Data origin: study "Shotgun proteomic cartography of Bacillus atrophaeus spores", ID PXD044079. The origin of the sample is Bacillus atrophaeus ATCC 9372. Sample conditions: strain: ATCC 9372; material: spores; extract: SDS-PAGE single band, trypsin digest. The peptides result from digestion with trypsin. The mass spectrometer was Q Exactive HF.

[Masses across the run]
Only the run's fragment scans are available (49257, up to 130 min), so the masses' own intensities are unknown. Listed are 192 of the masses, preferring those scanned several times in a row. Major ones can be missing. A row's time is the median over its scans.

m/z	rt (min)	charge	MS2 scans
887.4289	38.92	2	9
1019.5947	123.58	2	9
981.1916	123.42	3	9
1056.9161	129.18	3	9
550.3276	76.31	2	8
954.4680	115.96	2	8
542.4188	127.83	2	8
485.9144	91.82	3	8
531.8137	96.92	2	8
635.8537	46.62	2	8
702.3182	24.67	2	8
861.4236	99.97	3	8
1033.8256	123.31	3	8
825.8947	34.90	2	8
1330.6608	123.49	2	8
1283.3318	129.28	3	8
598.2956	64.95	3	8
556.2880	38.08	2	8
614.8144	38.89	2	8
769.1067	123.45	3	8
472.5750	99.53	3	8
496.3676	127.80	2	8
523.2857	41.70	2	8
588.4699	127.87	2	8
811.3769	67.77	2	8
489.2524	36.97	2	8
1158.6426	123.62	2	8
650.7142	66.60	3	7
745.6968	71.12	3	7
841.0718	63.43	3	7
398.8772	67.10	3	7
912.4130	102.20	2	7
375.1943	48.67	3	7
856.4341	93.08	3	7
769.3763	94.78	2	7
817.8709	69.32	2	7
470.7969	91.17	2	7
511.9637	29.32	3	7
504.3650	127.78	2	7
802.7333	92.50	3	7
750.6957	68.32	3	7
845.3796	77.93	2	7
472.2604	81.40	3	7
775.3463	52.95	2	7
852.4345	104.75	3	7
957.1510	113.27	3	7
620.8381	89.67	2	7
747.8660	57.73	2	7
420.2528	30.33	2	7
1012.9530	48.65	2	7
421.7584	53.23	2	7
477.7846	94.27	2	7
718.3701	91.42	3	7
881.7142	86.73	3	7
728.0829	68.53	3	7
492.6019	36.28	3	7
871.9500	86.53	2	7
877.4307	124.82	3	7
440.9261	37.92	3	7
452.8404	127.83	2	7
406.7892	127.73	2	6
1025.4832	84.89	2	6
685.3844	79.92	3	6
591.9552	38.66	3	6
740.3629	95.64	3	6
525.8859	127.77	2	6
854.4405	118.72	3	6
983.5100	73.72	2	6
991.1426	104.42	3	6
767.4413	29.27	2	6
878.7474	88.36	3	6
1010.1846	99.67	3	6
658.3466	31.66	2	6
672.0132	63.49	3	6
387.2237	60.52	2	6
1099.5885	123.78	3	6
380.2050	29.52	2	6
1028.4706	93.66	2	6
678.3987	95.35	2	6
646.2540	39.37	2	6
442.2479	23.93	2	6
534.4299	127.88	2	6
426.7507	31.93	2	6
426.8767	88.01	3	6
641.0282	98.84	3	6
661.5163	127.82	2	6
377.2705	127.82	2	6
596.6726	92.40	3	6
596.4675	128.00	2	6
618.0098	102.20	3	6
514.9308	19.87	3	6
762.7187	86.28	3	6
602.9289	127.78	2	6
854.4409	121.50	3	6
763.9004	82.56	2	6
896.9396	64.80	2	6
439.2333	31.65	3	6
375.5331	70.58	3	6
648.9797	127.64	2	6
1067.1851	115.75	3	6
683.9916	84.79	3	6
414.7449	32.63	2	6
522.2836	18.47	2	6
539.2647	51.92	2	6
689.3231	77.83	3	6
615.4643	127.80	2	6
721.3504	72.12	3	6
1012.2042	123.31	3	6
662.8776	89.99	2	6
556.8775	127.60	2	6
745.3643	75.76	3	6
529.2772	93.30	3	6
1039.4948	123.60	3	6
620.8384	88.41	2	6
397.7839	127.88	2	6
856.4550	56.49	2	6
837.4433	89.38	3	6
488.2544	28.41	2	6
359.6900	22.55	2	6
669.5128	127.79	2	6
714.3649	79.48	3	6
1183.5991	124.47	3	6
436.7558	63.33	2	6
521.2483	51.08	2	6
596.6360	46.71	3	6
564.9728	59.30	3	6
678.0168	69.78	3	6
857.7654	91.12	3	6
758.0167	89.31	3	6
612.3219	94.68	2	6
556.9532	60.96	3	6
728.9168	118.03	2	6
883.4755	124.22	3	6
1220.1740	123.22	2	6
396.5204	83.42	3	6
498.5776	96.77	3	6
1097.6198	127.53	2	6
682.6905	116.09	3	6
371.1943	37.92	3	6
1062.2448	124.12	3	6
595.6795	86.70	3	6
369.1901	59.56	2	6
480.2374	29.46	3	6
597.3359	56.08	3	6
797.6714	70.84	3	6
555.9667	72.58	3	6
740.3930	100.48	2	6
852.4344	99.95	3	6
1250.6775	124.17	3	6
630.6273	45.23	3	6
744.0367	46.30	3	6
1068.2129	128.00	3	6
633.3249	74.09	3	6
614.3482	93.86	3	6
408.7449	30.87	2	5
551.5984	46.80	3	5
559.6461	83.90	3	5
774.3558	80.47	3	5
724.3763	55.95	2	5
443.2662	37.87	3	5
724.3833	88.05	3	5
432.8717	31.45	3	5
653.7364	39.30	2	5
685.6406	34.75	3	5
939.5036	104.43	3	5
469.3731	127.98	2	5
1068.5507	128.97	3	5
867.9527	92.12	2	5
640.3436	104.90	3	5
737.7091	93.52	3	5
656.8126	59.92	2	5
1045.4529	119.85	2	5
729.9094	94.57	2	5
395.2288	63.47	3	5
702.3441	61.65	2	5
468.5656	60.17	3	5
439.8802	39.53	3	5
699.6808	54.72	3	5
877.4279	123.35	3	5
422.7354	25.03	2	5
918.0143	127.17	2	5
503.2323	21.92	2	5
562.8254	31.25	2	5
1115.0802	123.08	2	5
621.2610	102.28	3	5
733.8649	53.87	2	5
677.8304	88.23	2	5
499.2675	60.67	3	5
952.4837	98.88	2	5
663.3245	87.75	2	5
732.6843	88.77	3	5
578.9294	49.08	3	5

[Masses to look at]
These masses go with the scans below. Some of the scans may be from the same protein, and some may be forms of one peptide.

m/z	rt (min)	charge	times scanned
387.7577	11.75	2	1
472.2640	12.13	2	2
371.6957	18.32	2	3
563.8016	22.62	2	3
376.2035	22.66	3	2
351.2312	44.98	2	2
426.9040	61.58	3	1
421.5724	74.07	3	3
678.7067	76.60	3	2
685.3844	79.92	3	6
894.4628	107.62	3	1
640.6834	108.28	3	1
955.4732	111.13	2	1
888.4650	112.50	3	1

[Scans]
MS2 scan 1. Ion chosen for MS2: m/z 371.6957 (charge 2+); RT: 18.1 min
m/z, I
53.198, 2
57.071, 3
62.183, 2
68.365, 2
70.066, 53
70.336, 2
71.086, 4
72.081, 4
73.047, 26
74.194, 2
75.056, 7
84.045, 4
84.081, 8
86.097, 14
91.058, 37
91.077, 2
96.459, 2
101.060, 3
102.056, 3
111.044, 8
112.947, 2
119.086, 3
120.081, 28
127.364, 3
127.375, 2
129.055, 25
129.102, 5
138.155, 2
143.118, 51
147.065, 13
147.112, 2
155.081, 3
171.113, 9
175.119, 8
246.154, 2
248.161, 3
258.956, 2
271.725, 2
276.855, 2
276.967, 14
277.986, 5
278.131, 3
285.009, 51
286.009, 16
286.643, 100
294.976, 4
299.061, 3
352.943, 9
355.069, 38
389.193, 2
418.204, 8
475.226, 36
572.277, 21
Best match: GIPGNER
Match confidence: 0.95
Protein: YsdC (BATR1942_12190, A0ABN3ZCD1)
Assigned peaks: 70.066 imm P, 84.045 imm E-H2O, 86.097 imm L/I, 102.056 imm E, 143.118 a2, 155.081 PG internal, 171.113 b2, 175.119 y1, 278.131 y5-NH3^2+, 286.643 y5^2+, 418.204 y3, 475.226 y4, 572.277 y5

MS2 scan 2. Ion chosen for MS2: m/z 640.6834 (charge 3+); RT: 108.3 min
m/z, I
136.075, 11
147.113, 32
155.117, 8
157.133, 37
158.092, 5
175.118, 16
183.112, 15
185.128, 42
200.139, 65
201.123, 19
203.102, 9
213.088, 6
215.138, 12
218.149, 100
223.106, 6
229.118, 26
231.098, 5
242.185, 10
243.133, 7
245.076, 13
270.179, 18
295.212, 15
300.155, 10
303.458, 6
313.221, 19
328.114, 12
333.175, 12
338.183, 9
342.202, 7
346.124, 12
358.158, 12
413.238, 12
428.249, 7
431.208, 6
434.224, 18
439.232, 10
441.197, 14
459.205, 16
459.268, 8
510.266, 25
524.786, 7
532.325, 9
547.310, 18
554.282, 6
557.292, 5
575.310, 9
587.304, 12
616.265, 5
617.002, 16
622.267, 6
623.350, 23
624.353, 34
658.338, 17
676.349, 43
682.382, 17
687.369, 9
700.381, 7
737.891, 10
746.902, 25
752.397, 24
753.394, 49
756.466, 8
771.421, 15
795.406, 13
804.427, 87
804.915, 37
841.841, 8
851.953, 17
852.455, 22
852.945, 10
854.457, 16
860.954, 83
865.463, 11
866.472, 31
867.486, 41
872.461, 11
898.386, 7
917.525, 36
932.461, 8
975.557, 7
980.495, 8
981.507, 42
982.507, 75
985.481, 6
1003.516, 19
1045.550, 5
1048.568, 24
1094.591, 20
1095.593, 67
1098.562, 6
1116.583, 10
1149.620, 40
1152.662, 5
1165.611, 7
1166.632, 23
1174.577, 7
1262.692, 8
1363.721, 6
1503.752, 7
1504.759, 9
Best match: AKLDETLTMLKELTDAK
Match confidence: 0.99
Protein: YsdC (BATR1942_12190, A0ABN3ZCD1)
Assigned peaks: 147.113 y1, 183.112 b2-NH3, 200.139 b2, 201.123 y2-NH3, 203.102 ET-CO internal, 213.088 ET-H2O internal, 215.138 TL internal, 218.149 y2, 229.118 LD internal, 231.098 ET internal, 242.185 KL internal, 243.133 EL internal, 245.076 DE internal, 295.212 b3-H2O, 313.221 b3, 328.114 DET-H2O internal, 333.175 y3, 346.124 DET internal, 358.158 LDE internal, 428.249 b4, 434.224 y4, 459.205 LDET internal, 459.268 y8^2+, 524.786 y9^2+, 547.310 y5, 557.292 b5, 575.310 y10^2+, 617.002 y16^3+, 623.350 y11-NH3^2+, 658.338 b6, 676.349 y6, 682.382 y12^2+, 687.369 b12^2+, 737.891 y13-H2O^2+, 746.902 y13^2+, 771.421 b7, 795.406 y14-H2O^2+, 804.427 y14^2+, 851.953 b15^2+, 852.455 y15-NH3^2+, 854.457 b8-H2O, 860.954 y15^2+, 872.461 b8, 917.525 y8, 1003.516 b9, 1048.568 y9, 1116.583 b10, 1149.620 y10, 1262.692 y11
Another precursor seems to contribute: LALDLEIATYR (2+, m/z 639.36): 175.118 y1, 185.128 b2, 338.183 y2, 413.238 b4, 439.232 y3, 510.266 y4, 752.397 y6

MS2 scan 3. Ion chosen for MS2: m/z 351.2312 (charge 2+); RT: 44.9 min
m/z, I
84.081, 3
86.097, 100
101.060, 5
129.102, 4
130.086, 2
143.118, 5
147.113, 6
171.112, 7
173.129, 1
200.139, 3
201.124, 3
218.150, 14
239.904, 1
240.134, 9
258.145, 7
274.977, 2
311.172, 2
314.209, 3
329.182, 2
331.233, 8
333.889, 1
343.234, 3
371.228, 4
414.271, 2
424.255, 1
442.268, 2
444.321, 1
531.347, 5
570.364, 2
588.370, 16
Best match: LGSLIAK
Match confidence: 0.99
Protein: YsdC (BATR1942_12190, A0ABN3ZCD1)
Assigned peaks: 84.081 imm K-NH3, 86.097 imm L/I, 129.102 y1-H2O, 130.086 y1-NH3, 143.118 a2, 147.113 y1, 171.112 b2, 200.139 y2-H2O, 201.124 y2-NH3, 218.150 y2, 240.134 b3-H2O, 258.145 b3, 314.209 y3-NH3, 331.233 y3, 343.234 a4, 371.228 b4, 444.321 y4, 531.347 y5, 570.364 y6-H2O, 588.370 y6

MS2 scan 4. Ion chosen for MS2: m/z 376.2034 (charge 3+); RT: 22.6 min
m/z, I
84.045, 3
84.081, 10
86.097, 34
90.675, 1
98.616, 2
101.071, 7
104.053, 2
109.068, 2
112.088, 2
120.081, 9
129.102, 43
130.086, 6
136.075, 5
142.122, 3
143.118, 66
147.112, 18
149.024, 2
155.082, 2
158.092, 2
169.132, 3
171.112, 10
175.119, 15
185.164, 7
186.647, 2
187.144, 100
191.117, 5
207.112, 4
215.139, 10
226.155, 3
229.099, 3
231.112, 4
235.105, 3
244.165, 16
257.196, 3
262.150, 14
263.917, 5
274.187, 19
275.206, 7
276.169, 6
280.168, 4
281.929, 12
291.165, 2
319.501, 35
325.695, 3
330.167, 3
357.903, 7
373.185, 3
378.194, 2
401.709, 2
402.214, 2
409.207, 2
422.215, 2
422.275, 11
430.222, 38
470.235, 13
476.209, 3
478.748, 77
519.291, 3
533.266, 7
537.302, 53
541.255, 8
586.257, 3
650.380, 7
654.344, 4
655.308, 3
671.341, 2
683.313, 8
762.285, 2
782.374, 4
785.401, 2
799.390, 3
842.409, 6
Against scan 1, the neutral mass is about 384.21 Da heavier. Recurring here: that scan's b2 and y1. Moved by the same mass, divided by the ion's charge: that scan's y5^2+ to 478.748 (y8^2+ here).
Best match: GIPGNEREVR
Match confidence: 0.99
Protein: YsdC (BATR1942_12190, A0ABN3ZCD1)
Assigned peaks: 84.045 imm E-H2O, 86.097 imm L/I, 112.088 imm R-NH3, 143.118 a2, 158.092 y1-NH3, 171.112 b2, 175.119 y1, 274.187 y2, 280.168 y4^2+, 319.501 y8^3+, 401.709 y6^2+, 430.222 y7^2+, 470.235 y8-NH3^2+, 478.748 y8^2+, 671.341 y5-NH3, 683.313 PGNERE internal, 842.409 y7-NH3

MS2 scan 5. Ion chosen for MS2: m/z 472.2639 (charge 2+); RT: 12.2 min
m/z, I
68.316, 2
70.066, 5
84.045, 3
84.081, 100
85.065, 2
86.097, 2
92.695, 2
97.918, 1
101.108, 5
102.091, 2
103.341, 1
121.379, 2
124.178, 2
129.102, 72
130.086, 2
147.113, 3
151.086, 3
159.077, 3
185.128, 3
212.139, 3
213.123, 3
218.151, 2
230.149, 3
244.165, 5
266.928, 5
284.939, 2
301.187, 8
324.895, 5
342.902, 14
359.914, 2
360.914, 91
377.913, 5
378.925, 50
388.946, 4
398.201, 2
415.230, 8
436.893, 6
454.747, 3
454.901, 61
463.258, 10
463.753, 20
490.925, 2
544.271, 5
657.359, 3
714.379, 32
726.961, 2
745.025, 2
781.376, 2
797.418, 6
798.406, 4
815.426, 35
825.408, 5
Best match: KTGLENGPK
Match confidence: 0.99
Protein: YsdC (BATR1942_12190, A0ABN3ZCD1)
Assigned peaks: 70.066 imm P, 84.045 imm E-H2O, 84.081 imm K-NH3, 86.097 imm L/I, 101.108 a1, 129.102 y1-H2O, 130.086 y1-NH3, 147.113 y1, 212.139 b2-H2O, 213.123 b2-NH3, 230.149 b2, 244.165 y2, 301.187 y3, 398.201 y4-NH3, 415.230 y4, 463.258 prec-H2O^2+, 463.753 prec-NH3^2+, 544.271 y5, 657.359 y6, 714.379 y7, 797.418 b8, 798.406 y8-NH3, 815.426 y8

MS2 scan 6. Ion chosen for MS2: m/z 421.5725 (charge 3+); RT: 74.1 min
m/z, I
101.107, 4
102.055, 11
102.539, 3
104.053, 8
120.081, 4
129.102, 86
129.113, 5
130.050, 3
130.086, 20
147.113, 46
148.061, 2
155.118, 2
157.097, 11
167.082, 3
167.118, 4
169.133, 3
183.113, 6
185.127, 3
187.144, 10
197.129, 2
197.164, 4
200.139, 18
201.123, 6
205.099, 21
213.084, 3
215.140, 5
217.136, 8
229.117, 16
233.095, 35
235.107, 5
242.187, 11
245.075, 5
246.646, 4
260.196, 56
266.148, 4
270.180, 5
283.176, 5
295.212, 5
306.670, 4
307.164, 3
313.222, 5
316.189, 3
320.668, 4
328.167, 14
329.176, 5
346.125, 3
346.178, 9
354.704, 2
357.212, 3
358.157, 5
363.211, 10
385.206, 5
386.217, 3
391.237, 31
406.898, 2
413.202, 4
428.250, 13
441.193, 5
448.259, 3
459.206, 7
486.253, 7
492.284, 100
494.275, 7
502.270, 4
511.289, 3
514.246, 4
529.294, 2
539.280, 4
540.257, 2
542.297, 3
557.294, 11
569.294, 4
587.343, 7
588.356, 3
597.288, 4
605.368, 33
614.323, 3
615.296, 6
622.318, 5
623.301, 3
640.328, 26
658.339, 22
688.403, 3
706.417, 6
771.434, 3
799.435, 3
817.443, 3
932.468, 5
Against scan 2, this peptide measures about 657.33 Da lighter. Recurring here: scan 2's b2, b3, b4, b5, b6 and y1. Shifted by that mass, divided by the ion's charge: that scan's y8 to 260.196 (y2 here), y9 to 391.237 (y3 here), y10 to 492.284 (y4 here), y10^2+ to 246.646 (y4^2+ here), y11 to 605.368 (y5 here).
Best match: AKLDETLTMLK
Match confidence: 0.99
Protein: YsdC (BATR1942_12190, A0ABN3ZCD1)
Assigned peaks: 101.107 imm K, 102.055 imm E, 104.053 imm M, 129.102 y1-H2O, 130.086 y1-NH3, 147.113 y1, 183.113 b2-NH3, 187.144 TL-CO internal, 197.129 TL-H2O internal, 200.139 b2, 201.123 LD-CO internal, 205.099 TM-CO internal, 215.140 TL internal, 229.117 LD internal, 233.095 TM internal, 242.187 y2-H2O, 245.075 DE internal, 246.646 y4^2+, 260.196 y2, 295.212 b3-H2O, 313.222 b3, 320.668 b6-H2O^2+, 328.167 LTM-H2O internal, 346.125 DET internal, 346.178 LTM internal, 357.212 KLD internal, 358.157 LDE internal, 386.217 b7^2+, 391.237 y3, 428.250 b4, 459.206 LDET internal, 486.253 KLDE internal, 492.284 y4, 529.294 a5, 539.280 b5-H2O, 557.294 b5, 605.368 y5, 640.328 b6-H2O, 658.339 b6, 688.403 y6-H2O, 706.417 y6, 817.443 y7-H2O, 932.468 y8-H2O

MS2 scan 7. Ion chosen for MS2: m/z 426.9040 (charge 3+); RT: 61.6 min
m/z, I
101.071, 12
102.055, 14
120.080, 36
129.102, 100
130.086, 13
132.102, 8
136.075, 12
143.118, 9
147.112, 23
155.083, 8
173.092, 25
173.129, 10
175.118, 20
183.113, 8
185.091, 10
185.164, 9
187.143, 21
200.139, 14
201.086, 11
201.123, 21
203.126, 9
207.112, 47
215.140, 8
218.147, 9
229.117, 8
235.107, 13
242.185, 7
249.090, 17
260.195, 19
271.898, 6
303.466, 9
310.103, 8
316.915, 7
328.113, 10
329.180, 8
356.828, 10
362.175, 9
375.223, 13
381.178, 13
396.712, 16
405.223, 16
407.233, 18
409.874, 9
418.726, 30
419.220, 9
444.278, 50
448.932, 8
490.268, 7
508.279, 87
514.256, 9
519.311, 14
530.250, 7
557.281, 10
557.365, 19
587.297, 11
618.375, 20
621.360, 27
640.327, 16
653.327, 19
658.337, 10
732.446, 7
Compared with scan 6, the neutral mass is about 15.99 Da heavier. Recurring here: scan 6's b2, b6, y1 and y2. Shifted by that mass: scan 6's y3 to 407.233, y4 to 508.279, y5 to 621.360.
Best match: AKLDETLTM(+15.99)LK
Match confidence: 0.99
Protein: YsdC (BATR1942_12190, A0ABN3ZCD1)
Assigned peaks: 102.055 imm E, 129.102 y1-H2O, 130.086 y1-NH3, 147.112 y1, 183.113 b2-NH3, 200.139 b2, 242.185 y2-H2O, 260.195 y2, 362.175 LTM(+15.99) internal, 407.233 y3, 444.278 y4-CH4SO, 490.268 y4-H2O, 508.279 y4, 557.365 y5-CH4SO, 621.360 y5, 640.327 b6-H2O, 658.337 b6

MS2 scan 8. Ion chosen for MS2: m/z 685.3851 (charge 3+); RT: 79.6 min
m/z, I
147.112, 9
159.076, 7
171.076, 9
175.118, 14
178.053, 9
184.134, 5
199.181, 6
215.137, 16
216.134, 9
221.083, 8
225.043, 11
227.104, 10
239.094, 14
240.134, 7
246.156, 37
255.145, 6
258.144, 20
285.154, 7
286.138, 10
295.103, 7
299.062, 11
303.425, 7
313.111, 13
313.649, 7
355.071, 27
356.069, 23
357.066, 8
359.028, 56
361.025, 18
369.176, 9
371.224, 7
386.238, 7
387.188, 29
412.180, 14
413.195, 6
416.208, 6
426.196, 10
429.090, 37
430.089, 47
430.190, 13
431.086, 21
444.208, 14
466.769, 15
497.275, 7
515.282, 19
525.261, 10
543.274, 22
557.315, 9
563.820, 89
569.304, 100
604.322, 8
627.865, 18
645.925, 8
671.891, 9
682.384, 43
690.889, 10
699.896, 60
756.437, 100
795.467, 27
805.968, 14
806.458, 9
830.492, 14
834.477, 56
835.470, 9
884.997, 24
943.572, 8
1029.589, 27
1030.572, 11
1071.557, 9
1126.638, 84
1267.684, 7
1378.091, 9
Best match: GDITGVIGSKPPHILPPEAR
Match confidence: 0.99
Protein: YsdC (BATR1942_12190, A0ABN3ZCD1)
Assigned peaks: 159.076 TG internal, 175.118 y1, 215.137 IT internal, 216.134 SK internal, 227.104 PE internal, 246.156 y2, 258.144 a3, 285.154 y5^2+, 286.138 b3, 369.176 b4-H2O, 386.238 IGSK internal, 387.188 b4, 426.196 b5-H2O, 444.208 b5, 466.769 y8^2+, 515.282 a6, 525.261 b6-H2O, 543.274 b6, 563.820 y10^2+, 569.304 y5, 627.865 y11^2+, 682.384 y6, 690.889 y13-H2O^2+, 699.896 y13^2+, 756.437 y14^2+, 795.467 y7, 805.968 y15^2+, 834.477 y16^2+, 884.997 y17^2+, 1029.589 y9, 1126.638 y10

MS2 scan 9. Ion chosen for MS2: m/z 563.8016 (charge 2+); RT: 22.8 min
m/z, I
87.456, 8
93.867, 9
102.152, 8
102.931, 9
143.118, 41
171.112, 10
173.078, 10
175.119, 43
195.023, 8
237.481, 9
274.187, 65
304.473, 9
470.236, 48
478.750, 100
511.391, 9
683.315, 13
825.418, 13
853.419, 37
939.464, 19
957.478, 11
Same neutral mass as scan 4, at another charge and at about the same time. The peaks in common include scan 4's b2, y1, y2 and y8^2+.
Best match: GIPGNEREVR
Match confidence: 0.90
Protein: YsdC (BATR1942_12190, A0ABN3ZCD1)
Assigned peaks: 143.118 a2, 171.112 b2, 175.119 y1, 274.187 y2, 470.236 y8-NH3^2+, 478.750 y8^2+, 683.315 PGNERE internal, 825.418 a8, 853.419 b8, 939.464 y8-NH3

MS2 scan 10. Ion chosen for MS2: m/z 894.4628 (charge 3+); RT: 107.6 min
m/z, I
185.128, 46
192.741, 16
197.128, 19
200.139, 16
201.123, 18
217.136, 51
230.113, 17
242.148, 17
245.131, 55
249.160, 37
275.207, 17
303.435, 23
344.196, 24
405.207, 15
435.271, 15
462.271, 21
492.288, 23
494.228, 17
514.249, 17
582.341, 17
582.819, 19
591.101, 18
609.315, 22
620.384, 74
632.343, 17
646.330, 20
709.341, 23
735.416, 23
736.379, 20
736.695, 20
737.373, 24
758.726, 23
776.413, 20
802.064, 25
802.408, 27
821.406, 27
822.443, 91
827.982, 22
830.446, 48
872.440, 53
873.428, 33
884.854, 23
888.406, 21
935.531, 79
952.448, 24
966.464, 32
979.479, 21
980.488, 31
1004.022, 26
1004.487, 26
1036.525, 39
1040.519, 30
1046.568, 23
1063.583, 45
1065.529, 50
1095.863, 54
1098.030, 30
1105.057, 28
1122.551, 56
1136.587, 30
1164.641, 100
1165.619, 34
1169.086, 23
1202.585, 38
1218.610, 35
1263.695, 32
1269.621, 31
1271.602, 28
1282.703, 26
Best match: IMVAGHLDEVGFM(+15.99)VTQISDKGFLR selected as M+2
Match confidence: 0.99
Protein: YsdC (BATR1942_12190, A0ABN3ZCD1)
Assigned peaks: 201.123 VT internal, 217.136 a2, 230.113 TQ internal, 242.148 QI internal, 245.131 b2, 344.196 b3, 435.271 y3, 492.288 y4, 582.819 y10^2+, 609.315 b6, 620.384 y5, 632.343 y11^2+, 735.416 y6, 822.443 y7, 935.531 y8, 966.464 b9, 979.479 y17^2+, 1046.568 y9-NH3, 1063.583 y9, 1065.529 b10, 1122.551 b11, 1164.641 y10, 1263.695 y11, 1269.621 b12

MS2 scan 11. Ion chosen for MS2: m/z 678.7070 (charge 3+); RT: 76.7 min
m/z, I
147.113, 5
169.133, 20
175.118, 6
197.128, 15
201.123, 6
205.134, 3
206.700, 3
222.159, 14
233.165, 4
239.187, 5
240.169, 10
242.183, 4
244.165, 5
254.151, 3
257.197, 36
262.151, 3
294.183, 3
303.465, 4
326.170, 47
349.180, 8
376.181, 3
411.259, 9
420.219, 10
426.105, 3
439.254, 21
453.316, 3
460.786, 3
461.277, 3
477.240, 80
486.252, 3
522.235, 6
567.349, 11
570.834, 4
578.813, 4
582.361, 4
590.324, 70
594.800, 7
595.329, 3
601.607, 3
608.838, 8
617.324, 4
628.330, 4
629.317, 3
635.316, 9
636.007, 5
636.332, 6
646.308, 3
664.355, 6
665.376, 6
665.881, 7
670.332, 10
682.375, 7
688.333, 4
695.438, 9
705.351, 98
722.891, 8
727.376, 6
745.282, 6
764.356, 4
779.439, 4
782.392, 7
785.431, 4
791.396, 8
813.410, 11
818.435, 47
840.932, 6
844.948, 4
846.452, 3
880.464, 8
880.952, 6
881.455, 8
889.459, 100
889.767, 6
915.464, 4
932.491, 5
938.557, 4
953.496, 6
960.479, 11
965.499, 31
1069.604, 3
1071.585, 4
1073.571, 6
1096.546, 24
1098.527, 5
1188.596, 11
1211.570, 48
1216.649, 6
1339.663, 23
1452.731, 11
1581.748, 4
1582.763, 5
Best match: KKPVEIKDMFIDIGASSR
Match confidence: 0.99
Protein: YsdC (BATR1942_12190, A0ABN3ZCD1)
Assigned peaks: 169.133 PV-CO internal, 175.118 y1, 197.128 PV internal, 239.187 b2-H2O, 240.169 b2-NH3, 242.183 IK internal, 257.197 b2, 262.151 y2, 326.170 PVE internal, 349.180 y3, 420.219 y4, 439.254 PVEI internal, 453.316 b4, 460.786 b8-H2O^2+, 461.277 b8-NH3^2+, 477.240 y5, 486.252 EIKD internal, 522.235 KDMF internal, 567.349 PVEIK internal, 582.361 b5, 590.324 y6, 608.838 b10^2+, 636.007 y17^3+, 665.376 b11^2+, 665.881 b11^2+ iso1, 670.332 y12^2+, 682.375 PVEIKD internal, 688.333 y7-NH3, 695.438 b6, 705.351 y7, 722.891 b12^2+, 779.439 b13^2+, 782.392 y14-H2O^2+, 791.396 y14^2+, 818.435 y8, 840.932 y15^2+, 880.464 y16-H2O^2+, 880.952 y16-NH3^2+, 881.455 y16-NH3^2+ iso1, 889.459 y16^2+, 938.557 b8, 953.496 y17^2+, 965.499 y9, 1069.604 b9, 1096.546 y10, 1211.570 y11, 1339.663 y12, 1452.731 y13

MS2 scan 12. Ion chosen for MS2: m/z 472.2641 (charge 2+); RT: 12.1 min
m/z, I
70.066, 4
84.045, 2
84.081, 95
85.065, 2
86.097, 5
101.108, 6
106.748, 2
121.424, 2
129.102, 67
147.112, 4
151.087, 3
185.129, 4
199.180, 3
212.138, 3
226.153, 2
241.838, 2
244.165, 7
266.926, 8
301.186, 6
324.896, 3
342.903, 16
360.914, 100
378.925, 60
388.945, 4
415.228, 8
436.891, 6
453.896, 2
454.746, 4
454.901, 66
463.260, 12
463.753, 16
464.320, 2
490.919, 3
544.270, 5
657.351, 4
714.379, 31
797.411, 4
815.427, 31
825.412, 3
Same precursor as scan 5 and at about the same time. Shared peaks include that scan's y1, y2, y3, y4, y5, y6, y7 and y8.
Best match: KTGLENGPK
Match confidence: 0.99
Protein: YsdC (BATR1942_12190, A0ABN3ZCD1)
Assigned peaks: 70.066 imm P, 84.045 imm E-H2O, 84.081 imm K-NH3, 86.097 imm L/I, 101.108 a1, 129.102 y1-H2O, 147.112 y1, 212.138 b2-H2O, 226.153 y2-H2O, 244.165 y2, 301.186 y3, 415.228 y4, 463.260 prec-H2O^2+, 463.753 prec-NH3^2+, 544.270 y5, 657.351 y6, 714.379 y7, 797.411 b8, 815.427 y8

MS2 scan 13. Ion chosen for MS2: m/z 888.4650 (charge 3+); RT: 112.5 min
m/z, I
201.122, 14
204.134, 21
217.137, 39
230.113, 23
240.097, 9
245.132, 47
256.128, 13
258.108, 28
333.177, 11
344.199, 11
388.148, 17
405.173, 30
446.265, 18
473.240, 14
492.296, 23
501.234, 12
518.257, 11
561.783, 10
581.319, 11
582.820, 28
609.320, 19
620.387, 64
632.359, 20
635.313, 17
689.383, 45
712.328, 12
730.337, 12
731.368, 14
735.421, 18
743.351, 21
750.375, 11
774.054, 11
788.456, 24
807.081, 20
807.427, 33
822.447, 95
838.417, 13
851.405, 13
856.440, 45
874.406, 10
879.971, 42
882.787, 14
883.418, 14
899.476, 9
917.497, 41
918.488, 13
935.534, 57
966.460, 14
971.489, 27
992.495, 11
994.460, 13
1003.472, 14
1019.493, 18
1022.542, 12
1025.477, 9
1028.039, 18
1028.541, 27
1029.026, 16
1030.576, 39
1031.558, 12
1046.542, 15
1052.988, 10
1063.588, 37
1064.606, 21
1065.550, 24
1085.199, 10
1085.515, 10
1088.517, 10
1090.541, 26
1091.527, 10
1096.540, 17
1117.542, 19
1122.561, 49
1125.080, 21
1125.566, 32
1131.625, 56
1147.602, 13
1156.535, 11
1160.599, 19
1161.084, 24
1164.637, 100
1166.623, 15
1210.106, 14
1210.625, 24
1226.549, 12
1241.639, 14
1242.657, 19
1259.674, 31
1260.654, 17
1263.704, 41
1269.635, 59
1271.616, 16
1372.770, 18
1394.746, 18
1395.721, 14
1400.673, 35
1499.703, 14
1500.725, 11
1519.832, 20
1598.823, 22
Best match: IMVAGHLDEVGFMVTQISDKGFLR
Match confidence: 0.99
Protein: YsdC (BATR1942_12190, A0ABN3ZCD1)
Assigned peaks: 201.122 VT internal, 217.137 a2, 230.113 TQ internal, 245.132 b2, 344.199 b3, 492.296 y4, 561.783 b11^2+, 581.319 a6, 582.820 y10^2+, 609.320 b6, 620.387 y5, 632.359 y11^2+, 635.313 b12^2+, 735.421 y6, 750.375 b14^2+, 807.081 y22^3+, 822.447 y7, 882.787 prec-NH3^3+, 918.488 y8-NH3, 935.534 y8, 966.460 b9, 971.489 y17^2+, 1028.039 y18^2+, 1028.541 y18^2+ iso1, 1046.542 y9-NH3, 1063.588 y9, 1065.550 b10, 1122.561 b11, 1125.080 y20^2+, 1147.602 y10-NH3, 1160.599 y21^2+, 1164.637 y10, 1210.106 y22^2+, 1241.639 a12, 1263.704 y11, 1269.635 b12, 1394.746 y12, 1400.673 b13, 1598.823 y14

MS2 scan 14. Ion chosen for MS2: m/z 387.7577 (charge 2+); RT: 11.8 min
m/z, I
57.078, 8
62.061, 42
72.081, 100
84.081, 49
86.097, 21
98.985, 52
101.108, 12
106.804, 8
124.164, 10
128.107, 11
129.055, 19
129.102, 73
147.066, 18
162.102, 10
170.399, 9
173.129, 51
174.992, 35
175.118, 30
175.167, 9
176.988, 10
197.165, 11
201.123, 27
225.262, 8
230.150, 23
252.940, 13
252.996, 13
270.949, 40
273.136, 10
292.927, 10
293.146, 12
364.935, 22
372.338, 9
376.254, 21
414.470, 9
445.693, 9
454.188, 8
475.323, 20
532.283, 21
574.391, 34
Best match: VTVVTKK
Match confidence: 0.90
Protein: YsdC (BATR1942_12190, A0ABN3ZCD1)
Assigned peaks: 72.081 imm V, 84.081 imm K-NH3, 101.108 imm K, 129.102 y1-H2O, 173.129 a2, 201.123 b2, 376.254 y3, 475.323 y4, 574.391 y5

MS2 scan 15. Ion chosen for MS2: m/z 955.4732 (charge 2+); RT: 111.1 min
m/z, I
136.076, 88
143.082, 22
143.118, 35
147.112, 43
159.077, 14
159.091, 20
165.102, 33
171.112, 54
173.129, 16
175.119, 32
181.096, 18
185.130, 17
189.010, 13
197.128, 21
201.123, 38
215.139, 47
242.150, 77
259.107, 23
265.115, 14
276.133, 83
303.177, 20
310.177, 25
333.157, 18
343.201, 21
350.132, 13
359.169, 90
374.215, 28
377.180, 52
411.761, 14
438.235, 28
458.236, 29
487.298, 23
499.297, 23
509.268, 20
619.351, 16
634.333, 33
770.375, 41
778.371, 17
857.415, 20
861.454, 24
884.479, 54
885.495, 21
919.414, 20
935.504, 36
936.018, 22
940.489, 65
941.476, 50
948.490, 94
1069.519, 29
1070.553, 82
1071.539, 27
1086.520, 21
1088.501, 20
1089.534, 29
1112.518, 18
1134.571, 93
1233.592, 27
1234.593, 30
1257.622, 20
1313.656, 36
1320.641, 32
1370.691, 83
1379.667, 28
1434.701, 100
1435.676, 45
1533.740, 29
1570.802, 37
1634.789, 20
Best match: FQTVGGWWSQVM(+15.99)LAQR
Match confidence: 0.99
Protein: YsdC (BATR1942_12190, A0ABN3ZCD1)
Assigned peaks: 159.091 imm W, 175.119 y1, 259.107 b2-NH3, 276.133 b2, 303.177 y2, 359.169 b3-H2O, 374.215 y3, 377.180 b3, 458.236 b4-H2O, 487.298 y4, 634.333 y5, 861.454 y7, 948.490 y8, 1134.571 y9, 1320.641 y10, 1370.691 y12-CH4SO, 1434.701 y12, 1533.740 y13, 1570.802 y14-CH4SO, 1634.789 y14

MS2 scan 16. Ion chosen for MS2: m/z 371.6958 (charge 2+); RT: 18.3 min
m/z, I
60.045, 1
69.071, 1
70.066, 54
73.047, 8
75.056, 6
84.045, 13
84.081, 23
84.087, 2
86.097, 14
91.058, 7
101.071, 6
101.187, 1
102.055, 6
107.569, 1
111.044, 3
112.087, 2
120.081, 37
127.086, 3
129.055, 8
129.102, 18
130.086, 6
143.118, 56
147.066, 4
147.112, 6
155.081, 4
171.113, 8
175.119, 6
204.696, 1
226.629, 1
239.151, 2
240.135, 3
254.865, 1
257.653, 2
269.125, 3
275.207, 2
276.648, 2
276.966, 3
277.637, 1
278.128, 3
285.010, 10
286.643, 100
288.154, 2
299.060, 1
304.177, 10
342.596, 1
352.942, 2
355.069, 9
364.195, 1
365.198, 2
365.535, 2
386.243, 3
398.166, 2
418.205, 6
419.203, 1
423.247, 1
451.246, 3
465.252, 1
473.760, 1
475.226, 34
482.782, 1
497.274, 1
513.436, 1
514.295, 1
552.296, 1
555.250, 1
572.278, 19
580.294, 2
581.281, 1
Same precursor as scan 1 and at about the same time. The peaks in common include that scan's b2, y1, y3, y4, y5 and y5^2+.
Best match: GIPGNER
Match confidence: 0.95
Protein: YsdC (BATR1942_12190, A0ABN3ZCD1)
Assigned peaks: 70.066 imm P, 84.045 imm E-H2O, 86.097 imm L/I, 102.055 imm E, 112.087 imm R-NH3, 127.086 PG-CO internal, 143.118 a2, 155.081 PG internal, 171.113 b2, 175.119 y1, 269.125 PGN internal, 277.637 y5-H2O^2+, 278.128 y5-NH3^2+, 286.643 y5^2+, 398.166 PGNE internal, 418.205 y3, 475.226 y4, 555.250 y5-NH3, 572.278 y5

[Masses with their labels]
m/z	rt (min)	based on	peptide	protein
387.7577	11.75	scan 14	VTVVTKK	YsdC (A0ABN3ZCD1)
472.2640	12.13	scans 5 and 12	KTGLENGPK	YsdC (A0ABN3ZCD1)
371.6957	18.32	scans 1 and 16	GIPGNER	YsdC (A0ABN3ZCD1)
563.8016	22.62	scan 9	GIPGNEREVR	YsdC (A0ABN3ZCD1)
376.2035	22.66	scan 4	GIPGNEREVR	YsdC (A0ABN3ZCD1)
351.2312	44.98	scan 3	LGSLIAK	YsdC (A0ABN3ZCD1)
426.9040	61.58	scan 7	AKLDETLTM(+15.99)LK	YsdC (A0ABN3ZCD1)
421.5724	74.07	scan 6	AKLDETLTMLK	YsdC (A0ABN3ZCD1)
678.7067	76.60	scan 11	KKPVEIKDMFIDIGASSR	YsdC (A0ABN3ZCD1)
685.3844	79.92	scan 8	GDITGVIGSKPPHILPPEAR	YsdC (A0ABN3ZCD1)
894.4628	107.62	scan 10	IMVAGHLDEVGFM(+15.99)VTQISDKGFLR selected as M+2	YsdC (A0ABN3ZCD1)
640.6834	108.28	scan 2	AKLDETLTMLKELTDAK	YsdC (A0ABN3ZCD1)
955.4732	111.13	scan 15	FQTVGGWWSQVM(+15.99)LAQR	YsdC (A0ABN3ZCD1)
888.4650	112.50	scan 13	IMVAGHLDEVGFMVTQISDKGFLR	YsdC (A0ABN3ZCD1)

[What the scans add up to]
- Scans 1, 2, 3, 4, 5, 6, 7, 8, 9, 10, 11, 12, 13, 14, 15 and 16: 11 peptides of YsdC (BATR1942_12190, A0ABN3ZCD1). These scans cover residues 2-28 and 47-147 of its 361 residues.